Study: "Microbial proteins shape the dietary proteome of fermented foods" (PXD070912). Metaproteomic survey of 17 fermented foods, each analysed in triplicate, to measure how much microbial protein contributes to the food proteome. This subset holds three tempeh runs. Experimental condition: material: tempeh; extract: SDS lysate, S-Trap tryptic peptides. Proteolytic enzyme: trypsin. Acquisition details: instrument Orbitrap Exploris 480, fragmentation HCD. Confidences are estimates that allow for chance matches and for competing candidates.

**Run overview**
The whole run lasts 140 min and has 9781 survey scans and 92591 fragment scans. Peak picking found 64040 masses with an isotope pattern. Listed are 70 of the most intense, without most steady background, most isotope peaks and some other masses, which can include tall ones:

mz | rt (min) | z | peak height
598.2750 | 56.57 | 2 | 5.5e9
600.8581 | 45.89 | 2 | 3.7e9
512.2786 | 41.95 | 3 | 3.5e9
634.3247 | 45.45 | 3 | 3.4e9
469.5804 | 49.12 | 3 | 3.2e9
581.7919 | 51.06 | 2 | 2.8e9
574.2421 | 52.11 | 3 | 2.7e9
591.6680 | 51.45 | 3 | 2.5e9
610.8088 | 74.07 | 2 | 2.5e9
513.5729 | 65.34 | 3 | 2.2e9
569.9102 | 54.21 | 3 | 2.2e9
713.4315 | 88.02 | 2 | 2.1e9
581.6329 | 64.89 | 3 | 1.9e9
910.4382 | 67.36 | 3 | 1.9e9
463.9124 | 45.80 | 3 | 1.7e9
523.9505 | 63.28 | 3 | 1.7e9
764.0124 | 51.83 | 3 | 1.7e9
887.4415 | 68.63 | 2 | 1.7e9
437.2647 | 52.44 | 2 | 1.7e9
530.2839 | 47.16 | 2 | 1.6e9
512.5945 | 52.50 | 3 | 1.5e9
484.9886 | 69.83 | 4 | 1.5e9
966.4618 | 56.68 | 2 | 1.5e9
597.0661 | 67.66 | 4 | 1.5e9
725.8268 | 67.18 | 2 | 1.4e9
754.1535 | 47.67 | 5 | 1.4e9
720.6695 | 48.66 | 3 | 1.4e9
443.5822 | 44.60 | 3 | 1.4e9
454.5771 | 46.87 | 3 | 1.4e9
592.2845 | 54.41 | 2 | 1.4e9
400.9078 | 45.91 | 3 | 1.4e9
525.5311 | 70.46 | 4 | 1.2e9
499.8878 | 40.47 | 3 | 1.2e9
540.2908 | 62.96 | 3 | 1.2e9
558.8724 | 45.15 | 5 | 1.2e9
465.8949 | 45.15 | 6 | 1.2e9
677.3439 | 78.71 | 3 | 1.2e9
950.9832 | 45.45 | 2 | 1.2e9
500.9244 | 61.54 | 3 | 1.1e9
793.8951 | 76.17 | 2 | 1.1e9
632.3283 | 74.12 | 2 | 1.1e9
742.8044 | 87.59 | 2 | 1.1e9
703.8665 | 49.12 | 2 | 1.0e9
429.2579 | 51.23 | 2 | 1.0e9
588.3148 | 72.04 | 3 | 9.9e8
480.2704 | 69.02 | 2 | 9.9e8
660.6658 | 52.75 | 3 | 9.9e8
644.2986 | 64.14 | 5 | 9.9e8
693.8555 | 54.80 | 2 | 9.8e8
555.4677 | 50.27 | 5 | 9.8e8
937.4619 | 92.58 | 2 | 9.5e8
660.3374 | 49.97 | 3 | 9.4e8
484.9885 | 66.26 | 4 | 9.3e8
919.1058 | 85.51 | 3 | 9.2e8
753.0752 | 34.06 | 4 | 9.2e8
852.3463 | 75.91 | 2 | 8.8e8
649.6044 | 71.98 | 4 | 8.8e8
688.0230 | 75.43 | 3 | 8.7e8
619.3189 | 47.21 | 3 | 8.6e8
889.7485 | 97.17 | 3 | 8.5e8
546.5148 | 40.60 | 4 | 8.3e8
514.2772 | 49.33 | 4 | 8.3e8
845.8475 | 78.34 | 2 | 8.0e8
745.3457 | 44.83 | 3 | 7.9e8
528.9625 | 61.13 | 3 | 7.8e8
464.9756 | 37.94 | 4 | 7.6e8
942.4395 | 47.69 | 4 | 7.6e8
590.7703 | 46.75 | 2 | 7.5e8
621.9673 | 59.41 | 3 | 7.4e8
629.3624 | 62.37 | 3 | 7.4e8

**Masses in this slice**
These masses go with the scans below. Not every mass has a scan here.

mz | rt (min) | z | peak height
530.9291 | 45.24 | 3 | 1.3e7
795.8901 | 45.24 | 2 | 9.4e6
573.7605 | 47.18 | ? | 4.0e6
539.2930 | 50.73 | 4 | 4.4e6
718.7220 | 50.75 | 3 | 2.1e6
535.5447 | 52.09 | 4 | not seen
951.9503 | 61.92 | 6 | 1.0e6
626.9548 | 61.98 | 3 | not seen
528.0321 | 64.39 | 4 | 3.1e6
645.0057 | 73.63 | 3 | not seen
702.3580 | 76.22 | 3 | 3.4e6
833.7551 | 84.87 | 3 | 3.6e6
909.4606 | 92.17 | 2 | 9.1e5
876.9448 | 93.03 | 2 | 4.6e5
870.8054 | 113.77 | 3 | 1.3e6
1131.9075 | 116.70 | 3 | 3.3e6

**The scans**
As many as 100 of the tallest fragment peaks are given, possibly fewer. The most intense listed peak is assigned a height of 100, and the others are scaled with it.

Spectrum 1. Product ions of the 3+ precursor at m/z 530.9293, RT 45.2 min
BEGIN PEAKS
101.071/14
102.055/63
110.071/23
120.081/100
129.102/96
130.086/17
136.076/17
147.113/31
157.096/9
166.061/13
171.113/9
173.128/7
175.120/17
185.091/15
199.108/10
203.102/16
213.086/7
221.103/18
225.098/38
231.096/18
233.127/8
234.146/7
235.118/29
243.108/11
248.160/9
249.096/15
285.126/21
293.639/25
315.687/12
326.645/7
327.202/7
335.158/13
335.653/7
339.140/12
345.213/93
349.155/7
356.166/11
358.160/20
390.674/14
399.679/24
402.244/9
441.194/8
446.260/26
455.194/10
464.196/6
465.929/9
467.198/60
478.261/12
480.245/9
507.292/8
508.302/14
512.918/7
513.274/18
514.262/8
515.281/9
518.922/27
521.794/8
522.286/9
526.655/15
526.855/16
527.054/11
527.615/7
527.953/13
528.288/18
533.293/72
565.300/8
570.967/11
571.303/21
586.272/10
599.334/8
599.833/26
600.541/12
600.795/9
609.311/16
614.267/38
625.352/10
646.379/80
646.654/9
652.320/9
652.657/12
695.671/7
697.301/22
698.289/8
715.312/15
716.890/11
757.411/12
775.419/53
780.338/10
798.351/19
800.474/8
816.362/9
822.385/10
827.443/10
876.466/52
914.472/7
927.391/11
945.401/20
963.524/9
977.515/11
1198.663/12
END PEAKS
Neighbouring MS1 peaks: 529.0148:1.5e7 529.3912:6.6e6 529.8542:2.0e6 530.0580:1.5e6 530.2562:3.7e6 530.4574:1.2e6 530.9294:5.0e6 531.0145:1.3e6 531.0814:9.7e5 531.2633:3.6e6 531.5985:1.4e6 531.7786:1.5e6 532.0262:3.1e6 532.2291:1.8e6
Best hit: SHNQFTTELSTPTK
Estimated confidence: almost certain
Runners-up: none close
Peak labels: Imm-F (120.081) | y1-18 (129.102) | y3 (345.213) | y6 (646.379) | y5 (533.293) | Imm-E (102.055) | b4 (467.198) | y7 (775.419) | y8 (876.466) | b5 (614.267) | b2 (225.098) | y1 (147.113) | y4 (446.260) | b7-18^2 (399.679) | Imm-H (110.071) | b6-18 (697.301) | b8 (945.401) | b6^2 (358.160) | b7-18 (798.351) | internal-TE (231.096) | y1-17 (130.086) | internal-TT (203.102) | b6 (715.312) | internal-TT-18 (185.091) | Imm-Q (101.071) | y7-18 (757.411) | b3 (339.140) | y9 (977.515) | internal-NQ (243.108) | b8-18 (927.391) | internal-TP (199.108) | a5 (586.272) | y2 (248.160) | y5-18 (515.281) | b7 (816.362) | internal-TP-28 (171.113) | b6-17 (698.289) | y3-18 (327.202) | internal-TE-18 (213.086) | b6-18^2 (349.155) | b8-18^2 (464.196)

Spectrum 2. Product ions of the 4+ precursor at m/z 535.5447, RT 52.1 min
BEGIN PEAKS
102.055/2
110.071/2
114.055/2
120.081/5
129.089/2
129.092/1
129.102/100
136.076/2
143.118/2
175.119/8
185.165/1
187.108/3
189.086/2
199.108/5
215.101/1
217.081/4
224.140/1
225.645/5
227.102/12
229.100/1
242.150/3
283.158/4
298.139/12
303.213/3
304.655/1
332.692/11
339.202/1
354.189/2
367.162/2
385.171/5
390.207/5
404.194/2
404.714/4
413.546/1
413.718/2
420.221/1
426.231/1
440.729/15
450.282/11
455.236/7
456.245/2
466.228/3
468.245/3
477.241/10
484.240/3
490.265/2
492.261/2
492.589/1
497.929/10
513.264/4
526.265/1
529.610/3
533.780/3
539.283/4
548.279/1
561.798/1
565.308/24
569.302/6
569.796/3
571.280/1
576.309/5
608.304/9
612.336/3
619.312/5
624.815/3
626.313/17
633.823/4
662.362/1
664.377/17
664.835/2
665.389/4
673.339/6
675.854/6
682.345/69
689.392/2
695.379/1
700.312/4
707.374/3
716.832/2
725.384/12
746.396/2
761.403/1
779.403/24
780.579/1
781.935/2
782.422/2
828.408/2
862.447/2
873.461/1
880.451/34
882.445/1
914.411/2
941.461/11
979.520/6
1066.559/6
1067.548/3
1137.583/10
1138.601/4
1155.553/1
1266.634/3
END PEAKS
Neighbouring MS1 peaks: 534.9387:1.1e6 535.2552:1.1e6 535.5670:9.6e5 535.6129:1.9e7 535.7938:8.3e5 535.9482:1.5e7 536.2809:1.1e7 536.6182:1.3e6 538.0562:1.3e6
Best hit: DAKIDKSQVHEVVLVGGSTR picked at isotope +1
Estimated confidence: highly likely
Runners-up: none close
Peak labels: b11^2 (626.313) | b13^2 (725.384) | b3-17 (298.139) | y5 (477.241) | y1 (175.119) | b12^2 (675.854) | y6 (576.309) | b14^2 (781.935) | y7 (689.392) | Imm-H (110.071) | Imm-E (102.055) | b10^2 (561.798) | y4 (420.221)

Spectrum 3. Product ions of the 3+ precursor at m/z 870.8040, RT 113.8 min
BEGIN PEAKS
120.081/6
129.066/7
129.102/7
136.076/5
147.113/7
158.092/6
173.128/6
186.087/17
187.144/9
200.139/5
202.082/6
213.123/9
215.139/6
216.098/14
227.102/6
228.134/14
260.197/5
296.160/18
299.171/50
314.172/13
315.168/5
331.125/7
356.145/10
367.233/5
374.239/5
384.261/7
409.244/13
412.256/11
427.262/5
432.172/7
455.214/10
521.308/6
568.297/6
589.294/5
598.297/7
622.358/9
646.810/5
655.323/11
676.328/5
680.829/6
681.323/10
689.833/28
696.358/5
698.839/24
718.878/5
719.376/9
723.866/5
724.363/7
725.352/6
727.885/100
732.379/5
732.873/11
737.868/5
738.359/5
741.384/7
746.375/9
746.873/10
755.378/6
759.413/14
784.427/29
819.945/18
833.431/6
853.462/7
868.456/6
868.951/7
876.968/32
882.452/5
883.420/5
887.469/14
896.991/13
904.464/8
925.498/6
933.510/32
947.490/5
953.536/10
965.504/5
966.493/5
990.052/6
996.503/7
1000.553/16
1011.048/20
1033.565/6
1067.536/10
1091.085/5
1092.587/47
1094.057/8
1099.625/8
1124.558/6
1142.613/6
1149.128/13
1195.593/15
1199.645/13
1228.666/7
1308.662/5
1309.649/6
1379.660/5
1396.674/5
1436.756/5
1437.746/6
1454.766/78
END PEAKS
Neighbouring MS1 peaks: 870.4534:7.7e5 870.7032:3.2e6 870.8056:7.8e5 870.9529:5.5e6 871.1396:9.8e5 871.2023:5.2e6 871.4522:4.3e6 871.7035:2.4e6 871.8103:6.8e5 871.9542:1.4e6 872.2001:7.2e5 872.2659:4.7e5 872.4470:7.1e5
Best hit: [+42.0106]-AVTLYDLSSSSGLKKLDEYLLPR
Estimated confidence: highly likely
Runners-up: none close
Peak labels: y19^2 (1092.587) | y18^2 (1011.048) | b3-18 (296.160) | y8-18 (1000.553) | b8-18 (887.469) | y21^2 (1199.645) | y16^2 (896.991) | b3 (314.172) | b4-18 (409.244) | y20^2 (1149.128) | b14^2 (732.873) | y17^2 (953.536) | b2 (213.123) | b14-17^2 (724.363) | b16^2 (853.462) | y1-17 (158.092) | Imm-Y (136.076) | b18-18^2 (966.493) | b4 (427.262) | b14-18^2 (723.866)

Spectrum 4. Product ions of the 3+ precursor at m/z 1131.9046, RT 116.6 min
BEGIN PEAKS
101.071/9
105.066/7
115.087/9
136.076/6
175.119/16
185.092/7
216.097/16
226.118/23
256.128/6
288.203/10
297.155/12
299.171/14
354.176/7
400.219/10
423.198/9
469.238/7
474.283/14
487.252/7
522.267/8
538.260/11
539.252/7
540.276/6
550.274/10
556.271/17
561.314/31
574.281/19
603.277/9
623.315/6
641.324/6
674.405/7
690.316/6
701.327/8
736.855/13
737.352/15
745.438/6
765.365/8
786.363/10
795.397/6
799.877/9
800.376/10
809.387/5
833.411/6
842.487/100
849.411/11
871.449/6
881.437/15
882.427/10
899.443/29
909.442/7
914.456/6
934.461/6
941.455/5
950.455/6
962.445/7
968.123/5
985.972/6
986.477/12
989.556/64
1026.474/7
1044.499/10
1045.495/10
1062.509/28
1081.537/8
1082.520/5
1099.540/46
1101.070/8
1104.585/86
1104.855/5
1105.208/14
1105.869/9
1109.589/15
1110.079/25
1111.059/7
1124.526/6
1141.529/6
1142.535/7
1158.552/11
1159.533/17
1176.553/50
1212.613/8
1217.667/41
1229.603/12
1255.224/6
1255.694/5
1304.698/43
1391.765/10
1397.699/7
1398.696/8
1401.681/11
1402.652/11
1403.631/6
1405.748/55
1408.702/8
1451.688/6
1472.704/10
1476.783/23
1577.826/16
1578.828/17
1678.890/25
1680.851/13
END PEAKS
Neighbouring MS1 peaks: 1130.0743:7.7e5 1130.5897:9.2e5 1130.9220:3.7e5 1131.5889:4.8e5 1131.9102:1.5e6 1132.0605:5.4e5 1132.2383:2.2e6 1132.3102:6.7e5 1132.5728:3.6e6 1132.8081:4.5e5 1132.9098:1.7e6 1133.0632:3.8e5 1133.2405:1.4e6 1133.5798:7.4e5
Best hit: IGQTSSPDIYNPQAGSVTTATSLDFPALSWLR
Estimated confidence: almost certain
Runners-up: none close
Peak labels: y7 (842.487) | y9 (1104.585) | y8 (989.556) | y12 (1405.748) | b11 (1176.553) | y11 (1304.698) | y10 (1217.667) | y4 (561.314) | b9 (899.443) | b10 (1062.509) | y15 (1678.890) | y13 (1476.783) | internal-PQ (226.118) | b6 (574.281) | b6-18 (556.271) | y14 isotope (1578.828) | b11-17 (1159.533) | internal-AGS (216.097) | y14 (1577.826) | y1 (175.119) | b9-18 (881.437) | y21^2 (1109.589) | b3 (299.171) | y3 (474.283) | internal-PQA (297.155) | b11-18 (1158.552) | b10-18 isotope (1045.495) | b8 (786.363) | b10-18 (1044.499) | y2 (288.203) | b9-17 (882.427) | b14 (1472.704) | b4 (400.219) | internal-PDIYN (603.277) | Imm-Q (101.071) | y21-17^2 (1101.070) | internal-PQAG (354.176) | internal-SP (185.092) | b5 (487.252) | y5 (674.405) | b5-18 (469.238) | a9 (871.449) | y6 (745.438) | internal-PQAGSV (540.276) | Imm-Y (136.076)

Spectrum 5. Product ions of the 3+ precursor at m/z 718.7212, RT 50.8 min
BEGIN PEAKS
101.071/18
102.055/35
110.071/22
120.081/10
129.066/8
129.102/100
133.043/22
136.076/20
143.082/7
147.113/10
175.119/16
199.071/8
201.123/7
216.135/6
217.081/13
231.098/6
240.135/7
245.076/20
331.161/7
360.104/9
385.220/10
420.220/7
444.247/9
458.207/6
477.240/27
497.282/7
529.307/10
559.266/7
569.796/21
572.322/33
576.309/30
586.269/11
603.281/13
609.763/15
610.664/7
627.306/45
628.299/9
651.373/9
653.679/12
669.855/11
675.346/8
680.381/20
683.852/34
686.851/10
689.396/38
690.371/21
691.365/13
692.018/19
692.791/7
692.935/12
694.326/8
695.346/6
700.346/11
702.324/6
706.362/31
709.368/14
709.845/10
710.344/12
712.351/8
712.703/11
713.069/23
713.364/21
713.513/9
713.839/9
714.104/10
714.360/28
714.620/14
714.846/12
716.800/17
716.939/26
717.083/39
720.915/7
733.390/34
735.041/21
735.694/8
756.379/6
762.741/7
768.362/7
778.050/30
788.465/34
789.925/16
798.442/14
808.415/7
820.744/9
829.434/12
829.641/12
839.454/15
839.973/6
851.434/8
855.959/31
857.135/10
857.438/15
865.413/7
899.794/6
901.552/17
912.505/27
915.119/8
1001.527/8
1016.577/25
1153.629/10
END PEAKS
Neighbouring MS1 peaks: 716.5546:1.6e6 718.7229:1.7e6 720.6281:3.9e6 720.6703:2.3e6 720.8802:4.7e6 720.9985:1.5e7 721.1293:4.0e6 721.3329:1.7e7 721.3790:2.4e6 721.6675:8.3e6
Best hit: none found

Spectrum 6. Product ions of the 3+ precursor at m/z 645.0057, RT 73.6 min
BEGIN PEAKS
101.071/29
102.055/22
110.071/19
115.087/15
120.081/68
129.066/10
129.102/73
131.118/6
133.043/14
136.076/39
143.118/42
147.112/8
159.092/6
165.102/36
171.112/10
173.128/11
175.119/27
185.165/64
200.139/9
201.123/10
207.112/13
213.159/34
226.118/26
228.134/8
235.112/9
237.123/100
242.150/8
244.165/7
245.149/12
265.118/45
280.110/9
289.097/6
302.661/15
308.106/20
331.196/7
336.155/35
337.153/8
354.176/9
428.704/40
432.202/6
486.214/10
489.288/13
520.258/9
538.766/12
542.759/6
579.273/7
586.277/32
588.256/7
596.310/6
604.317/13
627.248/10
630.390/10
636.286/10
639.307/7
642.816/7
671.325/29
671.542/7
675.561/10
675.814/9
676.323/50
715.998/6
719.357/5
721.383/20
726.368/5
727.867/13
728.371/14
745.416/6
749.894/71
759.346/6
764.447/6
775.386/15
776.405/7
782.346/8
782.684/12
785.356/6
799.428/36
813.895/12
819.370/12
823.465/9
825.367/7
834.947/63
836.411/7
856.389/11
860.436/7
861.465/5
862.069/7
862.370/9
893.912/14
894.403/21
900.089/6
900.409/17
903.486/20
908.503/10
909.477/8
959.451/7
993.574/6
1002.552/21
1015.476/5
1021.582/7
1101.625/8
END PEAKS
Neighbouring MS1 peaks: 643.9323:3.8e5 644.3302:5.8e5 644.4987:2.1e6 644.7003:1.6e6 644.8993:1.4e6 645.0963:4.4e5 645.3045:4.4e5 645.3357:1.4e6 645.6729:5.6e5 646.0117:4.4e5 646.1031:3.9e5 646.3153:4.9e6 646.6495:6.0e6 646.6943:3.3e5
Best hit: TYAVGPNEVVKVPFPC[+57.0215]R
Estimated confidence: almost certain
Runners-up: none close
Peak labels: a2 (237.123) | y13^2 (749.894) | Imm-F (120.081) | y15^2 (834.947) | y5 (676.323) | b2 (265.118) | Imm-Y (136.076) | y14^2 (799.428) | b3 (336.155) | y1 (175.119) | Imm-E (102.055) | y8 (1002.552) | y12^2 (721.383) | y7 (903.486) | y6 (775.386) | Imm-C(cam) (133.043) | internal-AVG (228.134) | y9 (1101.625) | y4 (579.273) | y3 (432.202)

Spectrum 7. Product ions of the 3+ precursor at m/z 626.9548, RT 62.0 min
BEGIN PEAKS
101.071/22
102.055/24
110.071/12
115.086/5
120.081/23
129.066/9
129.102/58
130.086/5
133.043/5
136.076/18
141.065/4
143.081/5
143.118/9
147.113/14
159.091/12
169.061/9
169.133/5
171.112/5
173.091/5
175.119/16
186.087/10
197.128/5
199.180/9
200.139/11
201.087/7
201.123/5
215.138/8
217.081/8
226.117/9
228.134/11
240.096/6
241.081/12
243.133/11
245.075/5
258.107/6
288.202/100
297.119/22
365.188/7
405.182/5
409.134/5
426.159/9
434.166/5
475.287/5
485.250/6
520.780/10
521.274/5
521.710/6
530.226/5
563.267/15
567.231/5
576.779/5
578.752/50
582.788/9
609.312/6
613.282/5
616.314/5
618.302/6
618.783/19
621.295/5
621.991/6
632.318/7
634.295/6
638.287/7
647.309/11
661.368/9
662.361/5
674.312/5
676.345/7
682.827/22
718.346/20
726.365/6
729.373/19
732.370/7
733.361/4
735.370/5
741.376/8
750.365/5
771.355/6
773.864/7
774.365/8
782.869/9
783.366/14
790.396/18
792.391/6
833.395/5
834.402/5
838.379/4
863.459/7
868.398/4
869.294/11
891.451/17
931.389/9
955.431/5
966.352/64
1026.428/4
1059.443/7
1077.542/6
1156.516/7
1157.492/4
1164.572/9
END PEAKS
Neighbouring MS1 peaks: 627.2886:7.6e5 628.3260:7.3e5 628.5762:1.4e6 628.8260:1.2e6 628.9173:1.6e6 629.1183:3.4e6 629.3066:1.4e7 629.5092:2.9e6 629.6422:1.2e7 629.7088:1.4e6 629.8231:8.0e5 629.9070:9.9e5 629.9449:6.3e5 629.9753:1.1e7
Best hit: EGQEAAESWTEWAKEK
Estimated confidence: almost certain
Runners-up: none close
Peak labels: y1-18 (129.102) | a1 (102.055) | b3-18 (297.119) | y11^2 (682.827) | Imm-Q (101.071) | y12^2 (718.346) | y7 (891.451) | y1 (147.113) | y13^2 isotope (783.366) | Imm-W (159.091) | y10^2 (647.309) | y9 (1164.572) | b2-18 (169.061) | y9^2 (582.788) | y13^2 (782.869) | y5 (661.368) | b4-18 (426.159) | y13-18^2 isotope (774.365) | y13-18^2 (773.864) | y8 (1077.542) | y4 (475.287) | y1-17 (130.086) | y11-17^2 (674.312) | y14-17^2 (838.379)

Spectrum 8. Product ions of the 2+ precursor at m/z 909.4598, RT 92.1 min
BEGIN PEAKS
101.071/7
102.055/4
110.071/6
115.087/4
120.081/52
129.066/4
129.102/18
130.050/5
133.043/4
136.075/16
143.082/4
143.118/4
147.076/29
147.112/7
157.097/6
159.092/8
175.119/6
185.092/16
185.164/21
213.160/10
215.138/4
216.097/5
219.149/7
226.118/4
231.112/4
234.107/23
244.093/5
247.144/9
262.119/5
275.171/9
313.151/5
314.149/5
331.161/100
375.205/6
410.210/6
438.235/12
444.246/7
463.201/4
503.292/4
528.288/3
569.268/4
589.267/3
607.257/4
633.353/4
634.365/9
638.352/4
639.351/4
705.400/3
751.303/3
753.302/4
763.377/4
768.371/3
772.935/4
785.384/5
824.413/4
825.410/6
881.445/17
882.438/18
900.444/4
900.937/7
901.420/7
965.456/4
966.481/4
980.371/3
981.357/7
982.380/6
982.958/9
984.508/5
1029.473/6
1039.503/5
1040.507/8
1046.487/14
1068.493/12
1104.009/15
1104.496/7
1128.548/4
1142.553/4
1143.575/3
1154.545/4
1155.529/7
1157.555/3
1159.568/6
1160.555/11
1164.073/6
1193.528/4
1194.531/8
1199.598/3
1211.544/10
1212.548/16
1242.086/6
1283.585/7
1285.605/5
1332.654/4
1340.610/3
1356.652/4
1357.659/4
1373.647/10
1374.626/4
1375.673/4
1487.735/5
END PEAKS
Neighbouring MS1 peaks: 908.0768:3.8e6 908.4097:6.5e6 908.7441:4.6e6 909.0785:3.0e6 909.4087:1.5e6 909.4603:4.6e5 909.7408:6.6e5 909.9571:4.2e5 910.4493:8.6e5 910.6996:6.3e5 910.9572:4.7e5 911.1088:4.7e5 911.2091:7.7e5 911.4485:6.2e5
Best hit: NFLAGSQDNVISQIPSQ
Estimated confidence: almost certain
Runners-up: none close
Peak labels: y3 (331.161) | Imm-F (120.081) | y1 (147.076) | y2 (234.107) | b10 (1046.487) | y4 (444.246) | precursor-17^2 (900.937) | Imm-Q (101.071) | b11 (1159.568) | b10-17 (1029.473) | b3 (375.205) | y2-18 (216.097) | b2 (262.119) | y1-17 (130.050) | y3-18 (313.151) | b14 (1487.735) | b11-17 (1142.553) | b13-17 (1357.659) | precursor-18^2 (900.444) | y1-18 (129.066) | b13-18 (1356.652)

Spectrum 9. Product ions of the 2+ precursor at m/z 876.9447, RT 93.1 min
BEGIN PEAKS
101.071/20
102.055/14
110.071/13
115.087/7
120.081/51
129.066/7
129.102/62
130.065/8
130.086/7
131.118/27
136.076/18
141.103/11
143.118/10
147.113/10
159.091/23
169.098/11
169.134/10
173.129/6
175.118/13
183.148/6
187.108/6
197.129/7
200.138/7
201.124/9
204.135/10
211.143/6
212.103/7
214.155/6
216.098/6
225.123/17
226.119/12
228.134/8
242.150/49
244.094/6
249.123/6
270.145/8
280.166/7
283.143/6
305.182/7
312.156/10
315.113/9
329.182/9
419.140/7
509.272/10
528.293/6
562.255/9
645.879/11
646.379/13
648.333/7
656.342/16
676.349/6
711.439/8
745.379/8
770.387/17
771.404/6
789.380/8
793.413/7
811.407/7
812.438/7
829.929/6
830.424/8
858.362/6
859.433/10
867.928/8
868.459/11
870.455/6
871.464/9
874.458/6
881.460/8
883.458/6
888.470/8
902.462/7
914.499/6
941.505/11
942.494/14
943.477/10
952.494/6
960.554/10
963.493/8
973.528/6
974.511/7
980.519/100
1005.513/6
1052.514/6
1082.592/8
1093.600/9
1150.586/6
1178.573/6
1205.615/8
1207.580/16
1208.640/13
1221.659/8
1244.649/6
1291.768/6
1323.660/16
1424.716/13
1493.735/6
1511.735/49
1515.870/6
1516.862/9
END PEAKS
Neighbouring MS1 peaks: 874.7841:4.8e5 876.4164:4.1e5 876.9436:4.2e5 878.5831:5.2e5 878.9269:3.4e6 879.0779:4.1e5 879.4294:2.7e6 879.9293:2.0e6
Best hit: LQSTDDLPLNFGFTGK
Estimated confidence: almost certain
Runners-up: none close
Peak labels: y9 (980.519) | y1-18 (129.102) | Imm-F (120.081) | b2 (242.150) | y14 (1511.735) | Imm-Q (101.071) | b2-17 (225.123) | y7 (770.387) | y6 (656.342) | y12 (1323.660) | y13 (1424.716) | y11 (1208.640) | y2 (204.135) | y1 (147.113) | y5 (509.272) | b3-17 (312.156) | y10 (1093.600) | b3 (329.182) | y9-17 (963.493) | precursor-18^2 (867.928) | y1-17 (130.086) | y3 (305.182) | y15-18^2 (811.407) | internal-STDD (419.140) | y8 (883.458) | a2 (214.155) | y14-18 (1493.735) | internal-PLNFGF (676.349) | y2-17 (187.108)

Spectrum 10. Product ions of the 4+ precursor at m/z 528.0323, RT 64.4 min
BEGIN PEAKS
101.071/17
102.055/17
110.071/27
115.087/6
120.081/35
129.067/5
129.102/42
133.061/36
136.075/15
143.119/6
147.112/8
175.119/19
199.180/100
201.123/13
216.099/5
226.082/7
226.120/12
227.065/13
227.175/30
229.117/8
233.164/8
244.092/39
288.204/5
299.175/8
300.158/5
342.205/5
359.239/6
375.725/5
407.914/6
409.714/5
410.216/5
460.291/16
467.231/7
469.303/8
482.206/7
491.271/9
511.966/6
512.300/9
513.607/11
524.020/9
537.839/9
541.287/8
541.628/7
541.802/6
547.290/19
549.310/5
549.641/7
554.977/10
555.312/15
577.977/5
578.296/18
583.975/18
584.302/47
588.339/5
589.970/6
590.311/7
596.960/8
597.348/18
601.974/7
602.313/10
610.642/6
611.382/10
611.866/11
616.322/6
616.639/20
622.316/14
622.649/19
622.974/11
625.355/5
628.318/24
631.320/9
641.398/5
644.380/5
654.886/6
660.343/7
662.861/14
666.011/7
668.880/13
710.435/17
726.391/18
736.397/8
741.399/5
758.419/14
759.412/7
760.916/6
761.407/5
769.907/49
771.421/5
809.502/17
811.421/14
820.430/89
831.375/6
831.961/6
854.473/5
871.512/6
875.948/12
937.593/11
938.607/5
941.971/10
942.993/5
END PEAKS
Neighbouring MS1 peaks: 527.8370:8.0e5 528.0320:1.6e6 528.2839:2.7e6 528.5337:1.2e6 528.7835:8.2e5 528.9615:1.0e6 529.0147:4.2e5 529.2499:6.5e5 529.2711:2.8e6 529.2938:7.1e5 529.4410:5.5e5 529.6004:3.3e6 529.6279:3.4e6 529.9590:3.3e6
Best hit: LLDQTSDDFHKVLHTAIR
Estimated confidence: almost certain
Runners-up: none close
Peak labels: a2 (199.180) | y14^2 (820.430) | y13^2 (769.907) | b15^3 (584.302) | internal-DQ (244.092) | Imm-F (120.081) | b2 (227.175) | Imm-H (110.071) | y16^3 (628.318) | y14^3 (547.290) | y1 (175.119) | y5 (597.348) | y12^2 (726.391) | y7 (809.502) | y6 (710.435) | Imm-Q (101.071) | y4 (460.291) | y14-18^2 (811.421) | y11^2 (668.880) | internal-LD-28 (201.123) | b15^2 (875.948) | y13^3 (513.607) | y8 (937.593) | y16^2 (941.971) | y9^2 (537.839) | internal-FHKV (512.300) | y8^2 (469.303) | y5^2 (299.175) | internal-LD (229.117) | b12^3 (467.231) | y17^3 (666.011) | y10^3 (407.914) | y15^3 (589.970) | y13-18^2 (760.916) | y3 (359.239) | y2 (288.204) | b3 (342.205) | y13-17^2 (761.407) | internal-DQ-28 (216.099)

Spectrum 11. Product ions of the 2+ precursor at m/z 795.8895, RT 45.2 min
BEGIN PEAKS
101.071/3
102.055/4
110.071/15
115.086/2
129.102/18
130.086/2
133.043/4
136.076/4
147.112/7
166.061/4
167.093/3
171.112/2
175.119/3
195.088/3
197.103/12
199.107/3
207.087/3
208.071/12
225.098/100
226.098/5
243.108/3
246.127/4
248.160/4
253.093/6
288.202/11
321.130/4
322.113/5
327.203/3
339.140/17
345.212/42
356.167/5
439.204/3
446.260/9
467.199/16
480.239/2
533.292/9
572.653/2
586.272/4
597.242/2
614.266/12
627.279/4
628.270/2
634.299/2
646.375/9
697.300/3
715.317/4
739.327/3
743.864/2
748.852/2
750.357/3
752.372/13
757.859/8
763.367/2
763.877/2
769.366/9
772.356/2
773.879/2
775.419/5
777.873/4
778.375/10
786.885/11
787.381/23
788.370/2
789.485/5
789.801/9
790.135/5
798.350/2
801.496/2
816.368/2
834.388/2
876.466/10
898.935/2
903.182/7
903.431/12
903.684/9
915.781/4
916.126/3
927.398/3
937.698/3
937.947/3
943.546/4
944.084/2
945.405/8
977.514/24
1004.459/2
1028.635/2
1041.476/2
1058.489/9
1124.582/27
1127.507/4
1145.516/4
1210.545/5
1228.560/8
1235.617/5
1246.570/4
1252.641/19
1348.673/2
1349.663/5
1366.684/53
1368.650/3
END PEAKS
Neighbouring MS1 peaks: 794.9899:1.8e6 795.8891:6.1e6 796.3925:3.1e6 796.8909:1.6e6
Same neutral mass as scan 1, at another charge and at about the same time. Recurring here: that scan's y2, y3, y4, y5, y6, y7, y8 and y9.
Best hit: SHNQFTTELSTPTK
Estimated confidence: almost certain
Runners-up: none close
Peak labels: b2 (225.098) | y12 (1366.684) | y3 (345.212) | y10 (1124.582) | y9 (977.514) | precursor-17^2 (787.381) | y11 (1252.641) | y1-18 (129.102) | b3 (339.140) | b4 (467.199) | Imm-H (110.071) | y13^2 (752.372) | b5 (614.266) | a2 (197.103) | precursor-18^2 (786.885) | y8 (876.466) | b9 (1058.489) | y5 (533.292) | y4 (446.260) | y6 (646.375) | b8 (945.405) | b11-18 (1228.560) | y1 (147.112) | y7 (775.419) | y12-17 (1349.663) | b3-17 (322.113) | y11-17 (1235.617) | b11 (1246.570) | Imm-E (102.055) | b3-18 (321.130) | b6 (715.317) | y2 (248.160) | b10 (1145.516) | b10-18 (1127.507) | a5 (586.272) | internal-TP (199.107) | y3-18 (327.203) | internal-NQ (243.108) | b2-18 (207.087) | b6-18 (697.300) | Imm-Q (101.071) | b8-18 (927.398) | a4 (439.204) | y1-17 (130.086) | b7-18 (798.350) | y13-17^2 (743.864) | b7 (816.368) | b5-17 (597.242) | internal-TP-28 (171.112) | a7 (788.370) | y12-18 (1348.673)

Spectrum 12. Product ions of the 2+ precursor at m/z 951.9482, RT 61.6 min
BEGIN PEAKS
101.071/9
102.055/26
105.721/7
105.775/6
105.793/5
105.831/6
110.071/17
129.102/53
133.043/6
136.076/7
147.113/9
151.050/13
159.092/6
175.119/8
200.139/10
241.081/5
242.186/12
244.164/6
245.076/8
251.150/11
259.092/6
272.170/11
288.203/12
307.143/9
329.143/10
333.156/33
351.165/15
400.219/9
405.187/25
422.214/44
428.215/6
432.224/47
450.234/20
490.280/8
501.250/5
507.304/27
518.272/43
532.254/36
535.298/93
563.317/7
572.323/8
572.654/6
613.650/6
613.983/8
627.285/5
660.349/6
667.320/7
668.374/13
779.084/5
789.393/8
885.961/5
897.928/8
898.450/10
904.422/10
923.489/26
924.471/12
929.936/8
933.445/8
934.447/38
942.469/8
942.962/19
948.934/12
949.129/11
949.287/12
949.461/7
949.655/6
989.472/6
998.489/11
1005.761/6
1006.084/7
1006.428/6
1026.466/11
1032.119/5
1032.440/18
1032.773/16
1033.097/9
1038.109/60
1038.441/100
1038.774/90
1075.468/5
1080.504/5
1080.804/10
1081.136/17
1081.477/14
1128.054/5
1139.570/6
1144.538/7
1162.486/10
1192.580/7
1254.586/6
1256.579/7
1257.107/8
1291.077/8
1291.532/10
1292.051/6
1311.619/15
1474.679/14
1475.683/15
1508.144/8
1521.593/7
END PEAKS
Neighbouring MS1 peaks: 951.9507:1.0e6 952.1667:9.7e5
Best hit: VGDGVYGDINEDPVNNPK picked at isotope +1
Estimated confidence: highly likely
Runners-up: none close
Peak labels: a2 (129.102) | Imm-E (102.055) | y12 (1311.619) | y13 isotope (1475.683) | y13 (1474.679) | y6 (668.374) | y9 (1026.466) | b4 (329.143) | a5 (400.219) | y1 (147.113) | Imm-Y (136.076) | b5 (428.215) | y11 (1254.586) | y2 (244.164) | y10 (1139.570)

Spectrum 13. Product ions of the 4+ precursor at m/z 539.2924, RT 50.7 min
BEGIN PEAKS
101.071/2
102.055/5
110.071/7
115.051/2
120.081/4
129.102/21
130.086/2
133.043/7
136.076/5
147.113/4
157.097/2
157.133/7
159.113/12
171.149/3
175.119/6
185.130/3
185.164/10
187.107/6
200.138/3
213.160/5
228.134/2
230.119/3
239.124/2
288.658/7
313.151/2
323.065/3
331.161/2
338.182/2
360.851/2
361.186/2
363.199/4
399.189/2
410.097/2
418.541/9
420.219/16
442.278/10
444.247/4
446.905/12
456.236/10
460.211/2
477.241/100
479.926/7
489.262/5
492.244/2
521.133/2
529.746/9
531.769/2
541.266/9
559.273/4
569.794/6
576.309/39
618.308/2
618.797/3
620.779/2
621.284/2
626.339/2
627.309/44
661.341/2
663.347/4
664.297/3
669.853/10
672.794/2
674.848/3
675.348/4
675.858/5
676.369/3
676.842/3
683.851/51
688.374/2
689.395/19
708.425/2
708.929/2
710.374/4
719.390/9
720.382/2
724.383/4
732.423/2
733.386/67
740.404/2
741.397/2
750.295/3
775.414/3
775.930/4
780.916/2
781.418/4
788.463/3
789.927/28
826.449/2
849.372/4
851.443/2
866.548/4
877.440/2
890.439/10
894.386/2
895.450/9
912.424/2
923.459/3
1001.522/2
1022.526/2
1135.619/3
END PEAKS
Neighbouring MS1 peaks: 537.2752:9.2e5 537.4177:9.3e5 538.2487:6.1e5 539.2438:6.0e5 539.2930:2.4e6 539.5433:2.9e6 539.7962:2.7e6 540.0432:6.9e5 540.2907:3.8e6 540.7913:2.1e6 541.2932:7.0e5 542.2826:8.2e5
Best hit: not identified

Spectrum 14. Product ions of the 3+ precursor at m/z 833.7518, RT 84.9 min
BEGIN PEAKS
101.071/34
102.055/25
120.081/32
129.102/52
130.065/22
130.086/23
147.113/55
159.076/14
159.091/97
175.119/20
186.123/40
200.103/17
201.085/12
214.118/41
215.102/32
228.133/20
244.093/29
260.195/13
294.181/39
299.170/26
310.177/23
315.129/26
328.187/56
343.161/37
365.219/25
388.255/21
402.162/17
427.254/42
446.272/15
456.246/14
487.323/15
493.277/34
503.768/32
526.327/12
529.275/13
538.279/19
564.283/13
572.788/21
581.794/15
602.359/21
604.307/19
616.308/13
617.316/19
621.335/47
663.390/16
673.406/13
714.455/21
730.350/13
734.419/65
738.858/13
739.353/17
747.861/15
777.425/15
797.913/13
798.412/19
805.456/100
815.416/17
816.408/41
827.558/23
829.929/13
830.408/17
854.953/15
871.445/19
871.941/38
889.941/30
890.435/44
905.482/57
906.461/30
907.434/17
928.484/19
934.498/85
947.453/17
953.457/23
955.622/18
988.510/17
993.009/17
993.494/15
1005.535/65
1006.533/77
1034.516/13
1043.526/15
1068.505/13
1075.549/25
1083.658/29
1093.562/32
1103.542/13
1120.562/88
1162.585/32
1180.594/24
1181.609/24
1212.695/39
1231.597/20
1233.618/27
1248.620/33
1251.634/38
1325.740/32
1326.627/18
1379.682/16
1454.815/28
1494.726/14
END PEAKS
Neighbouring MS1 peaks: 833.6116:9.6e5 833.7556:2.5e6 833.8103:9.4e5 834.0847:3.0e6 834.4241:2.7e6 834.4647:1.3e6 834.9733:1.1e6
Best hit: [+42.0106]-ATLVVHNQTSSAQDAEALQQAFK
Estimated confidence: almost certain
Runners-up: none close
Peak labels: y7 (805.456) | y10 (1120.562) | y8 (934.498) | b9 (1006.533) | y9 (1005.535) | y6 (734.419) | b8 (905.482) | b3 (328.187) | y1 (147.113) | y1-18 (129.102) | y5 (621.335) | b4 (427.254) | y2 (294.181) | b12 (1251.634) | Imm-Q (101.071) | y4 (493.277) | y11 (1248.620) | b10 (1093.562) | Imm-F (120.081) | b9^2 (503.768) | b11-18 (1162.585) | b2 (215.102) | internal-QD (244.093) | b12-18 (1233.618) | internal-AQD (315.129) | Imm-E (102.055) | y3 (365.219) | b10-18 (1075.549) | b11 (1180.594) | b3-18 (310.177) | y1-17 (130.086) | y11-17 (1231.597) | b12-18^2 (617.316) | b10-18^2 (538.279) | y5-17 (604.307) | internal-AQ (200.103) | internal-SAQD (402.162) | b14-17^2 (739.353) | b13 (1379.682) | b11-18^2 (581.794) | b14^2 (747.861) | b7 (777.425) | internal-SA (159.076) | b14 (1494.726) | b21^2 (1103.542) | b14-18^2 (738.858) | internal-AE (201.085) | b5 (526.327)
Looks chimeric with: NVELEQQLNLVQLK (2+, m/z 834.47): b2 (214.118) | y2 (260.195) | b3 (343.161) | y3 (388.255) | b4 (456.246) | y4 (487.323) | y6 (714.455) | b10 (1181.609) | y10 (1212.695) | y12 (1454.815)

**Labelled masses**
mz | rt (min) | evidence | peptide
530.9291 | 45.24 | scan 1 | SHNQFTTELSTPTK
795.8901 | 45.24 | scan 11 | SHNQFTTELSTPTK
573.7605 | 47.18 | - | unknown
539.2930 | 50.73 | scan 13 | unknown
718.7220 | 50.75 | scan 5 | unknown
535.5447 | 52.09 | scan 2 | DAKIDKSQVHEVVLVGGSTR picked at isotope +1
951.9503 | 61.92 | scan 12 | VGDGVYGDINEDPVNNPK picked at isotope +1
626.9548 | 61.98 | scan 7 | EGQEAAESWTEWAKEK
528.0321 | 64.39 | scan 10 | LLDQTSDDFHKVLHTAIR
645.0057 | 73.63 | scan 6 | TYAVGPNEVVKVPFPC[+57.0215]R
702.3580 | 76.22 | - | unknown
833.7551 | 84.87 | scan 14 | [+42.0106]-ATLVVHNQTSSAQDAEALQQAFK
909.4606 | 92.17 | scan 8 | NFLAGSQDNVISQIPSQ
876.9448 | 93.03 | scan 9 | LQSTDDLPLNFGFTGK
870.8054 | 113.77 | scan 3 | [+42.0106]-AVTLYDLSSSSGLKKLDEYLLPR
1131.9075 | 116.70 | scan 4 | IGQTSSPDIYNPQAGSVTTATSLDFPALSWLR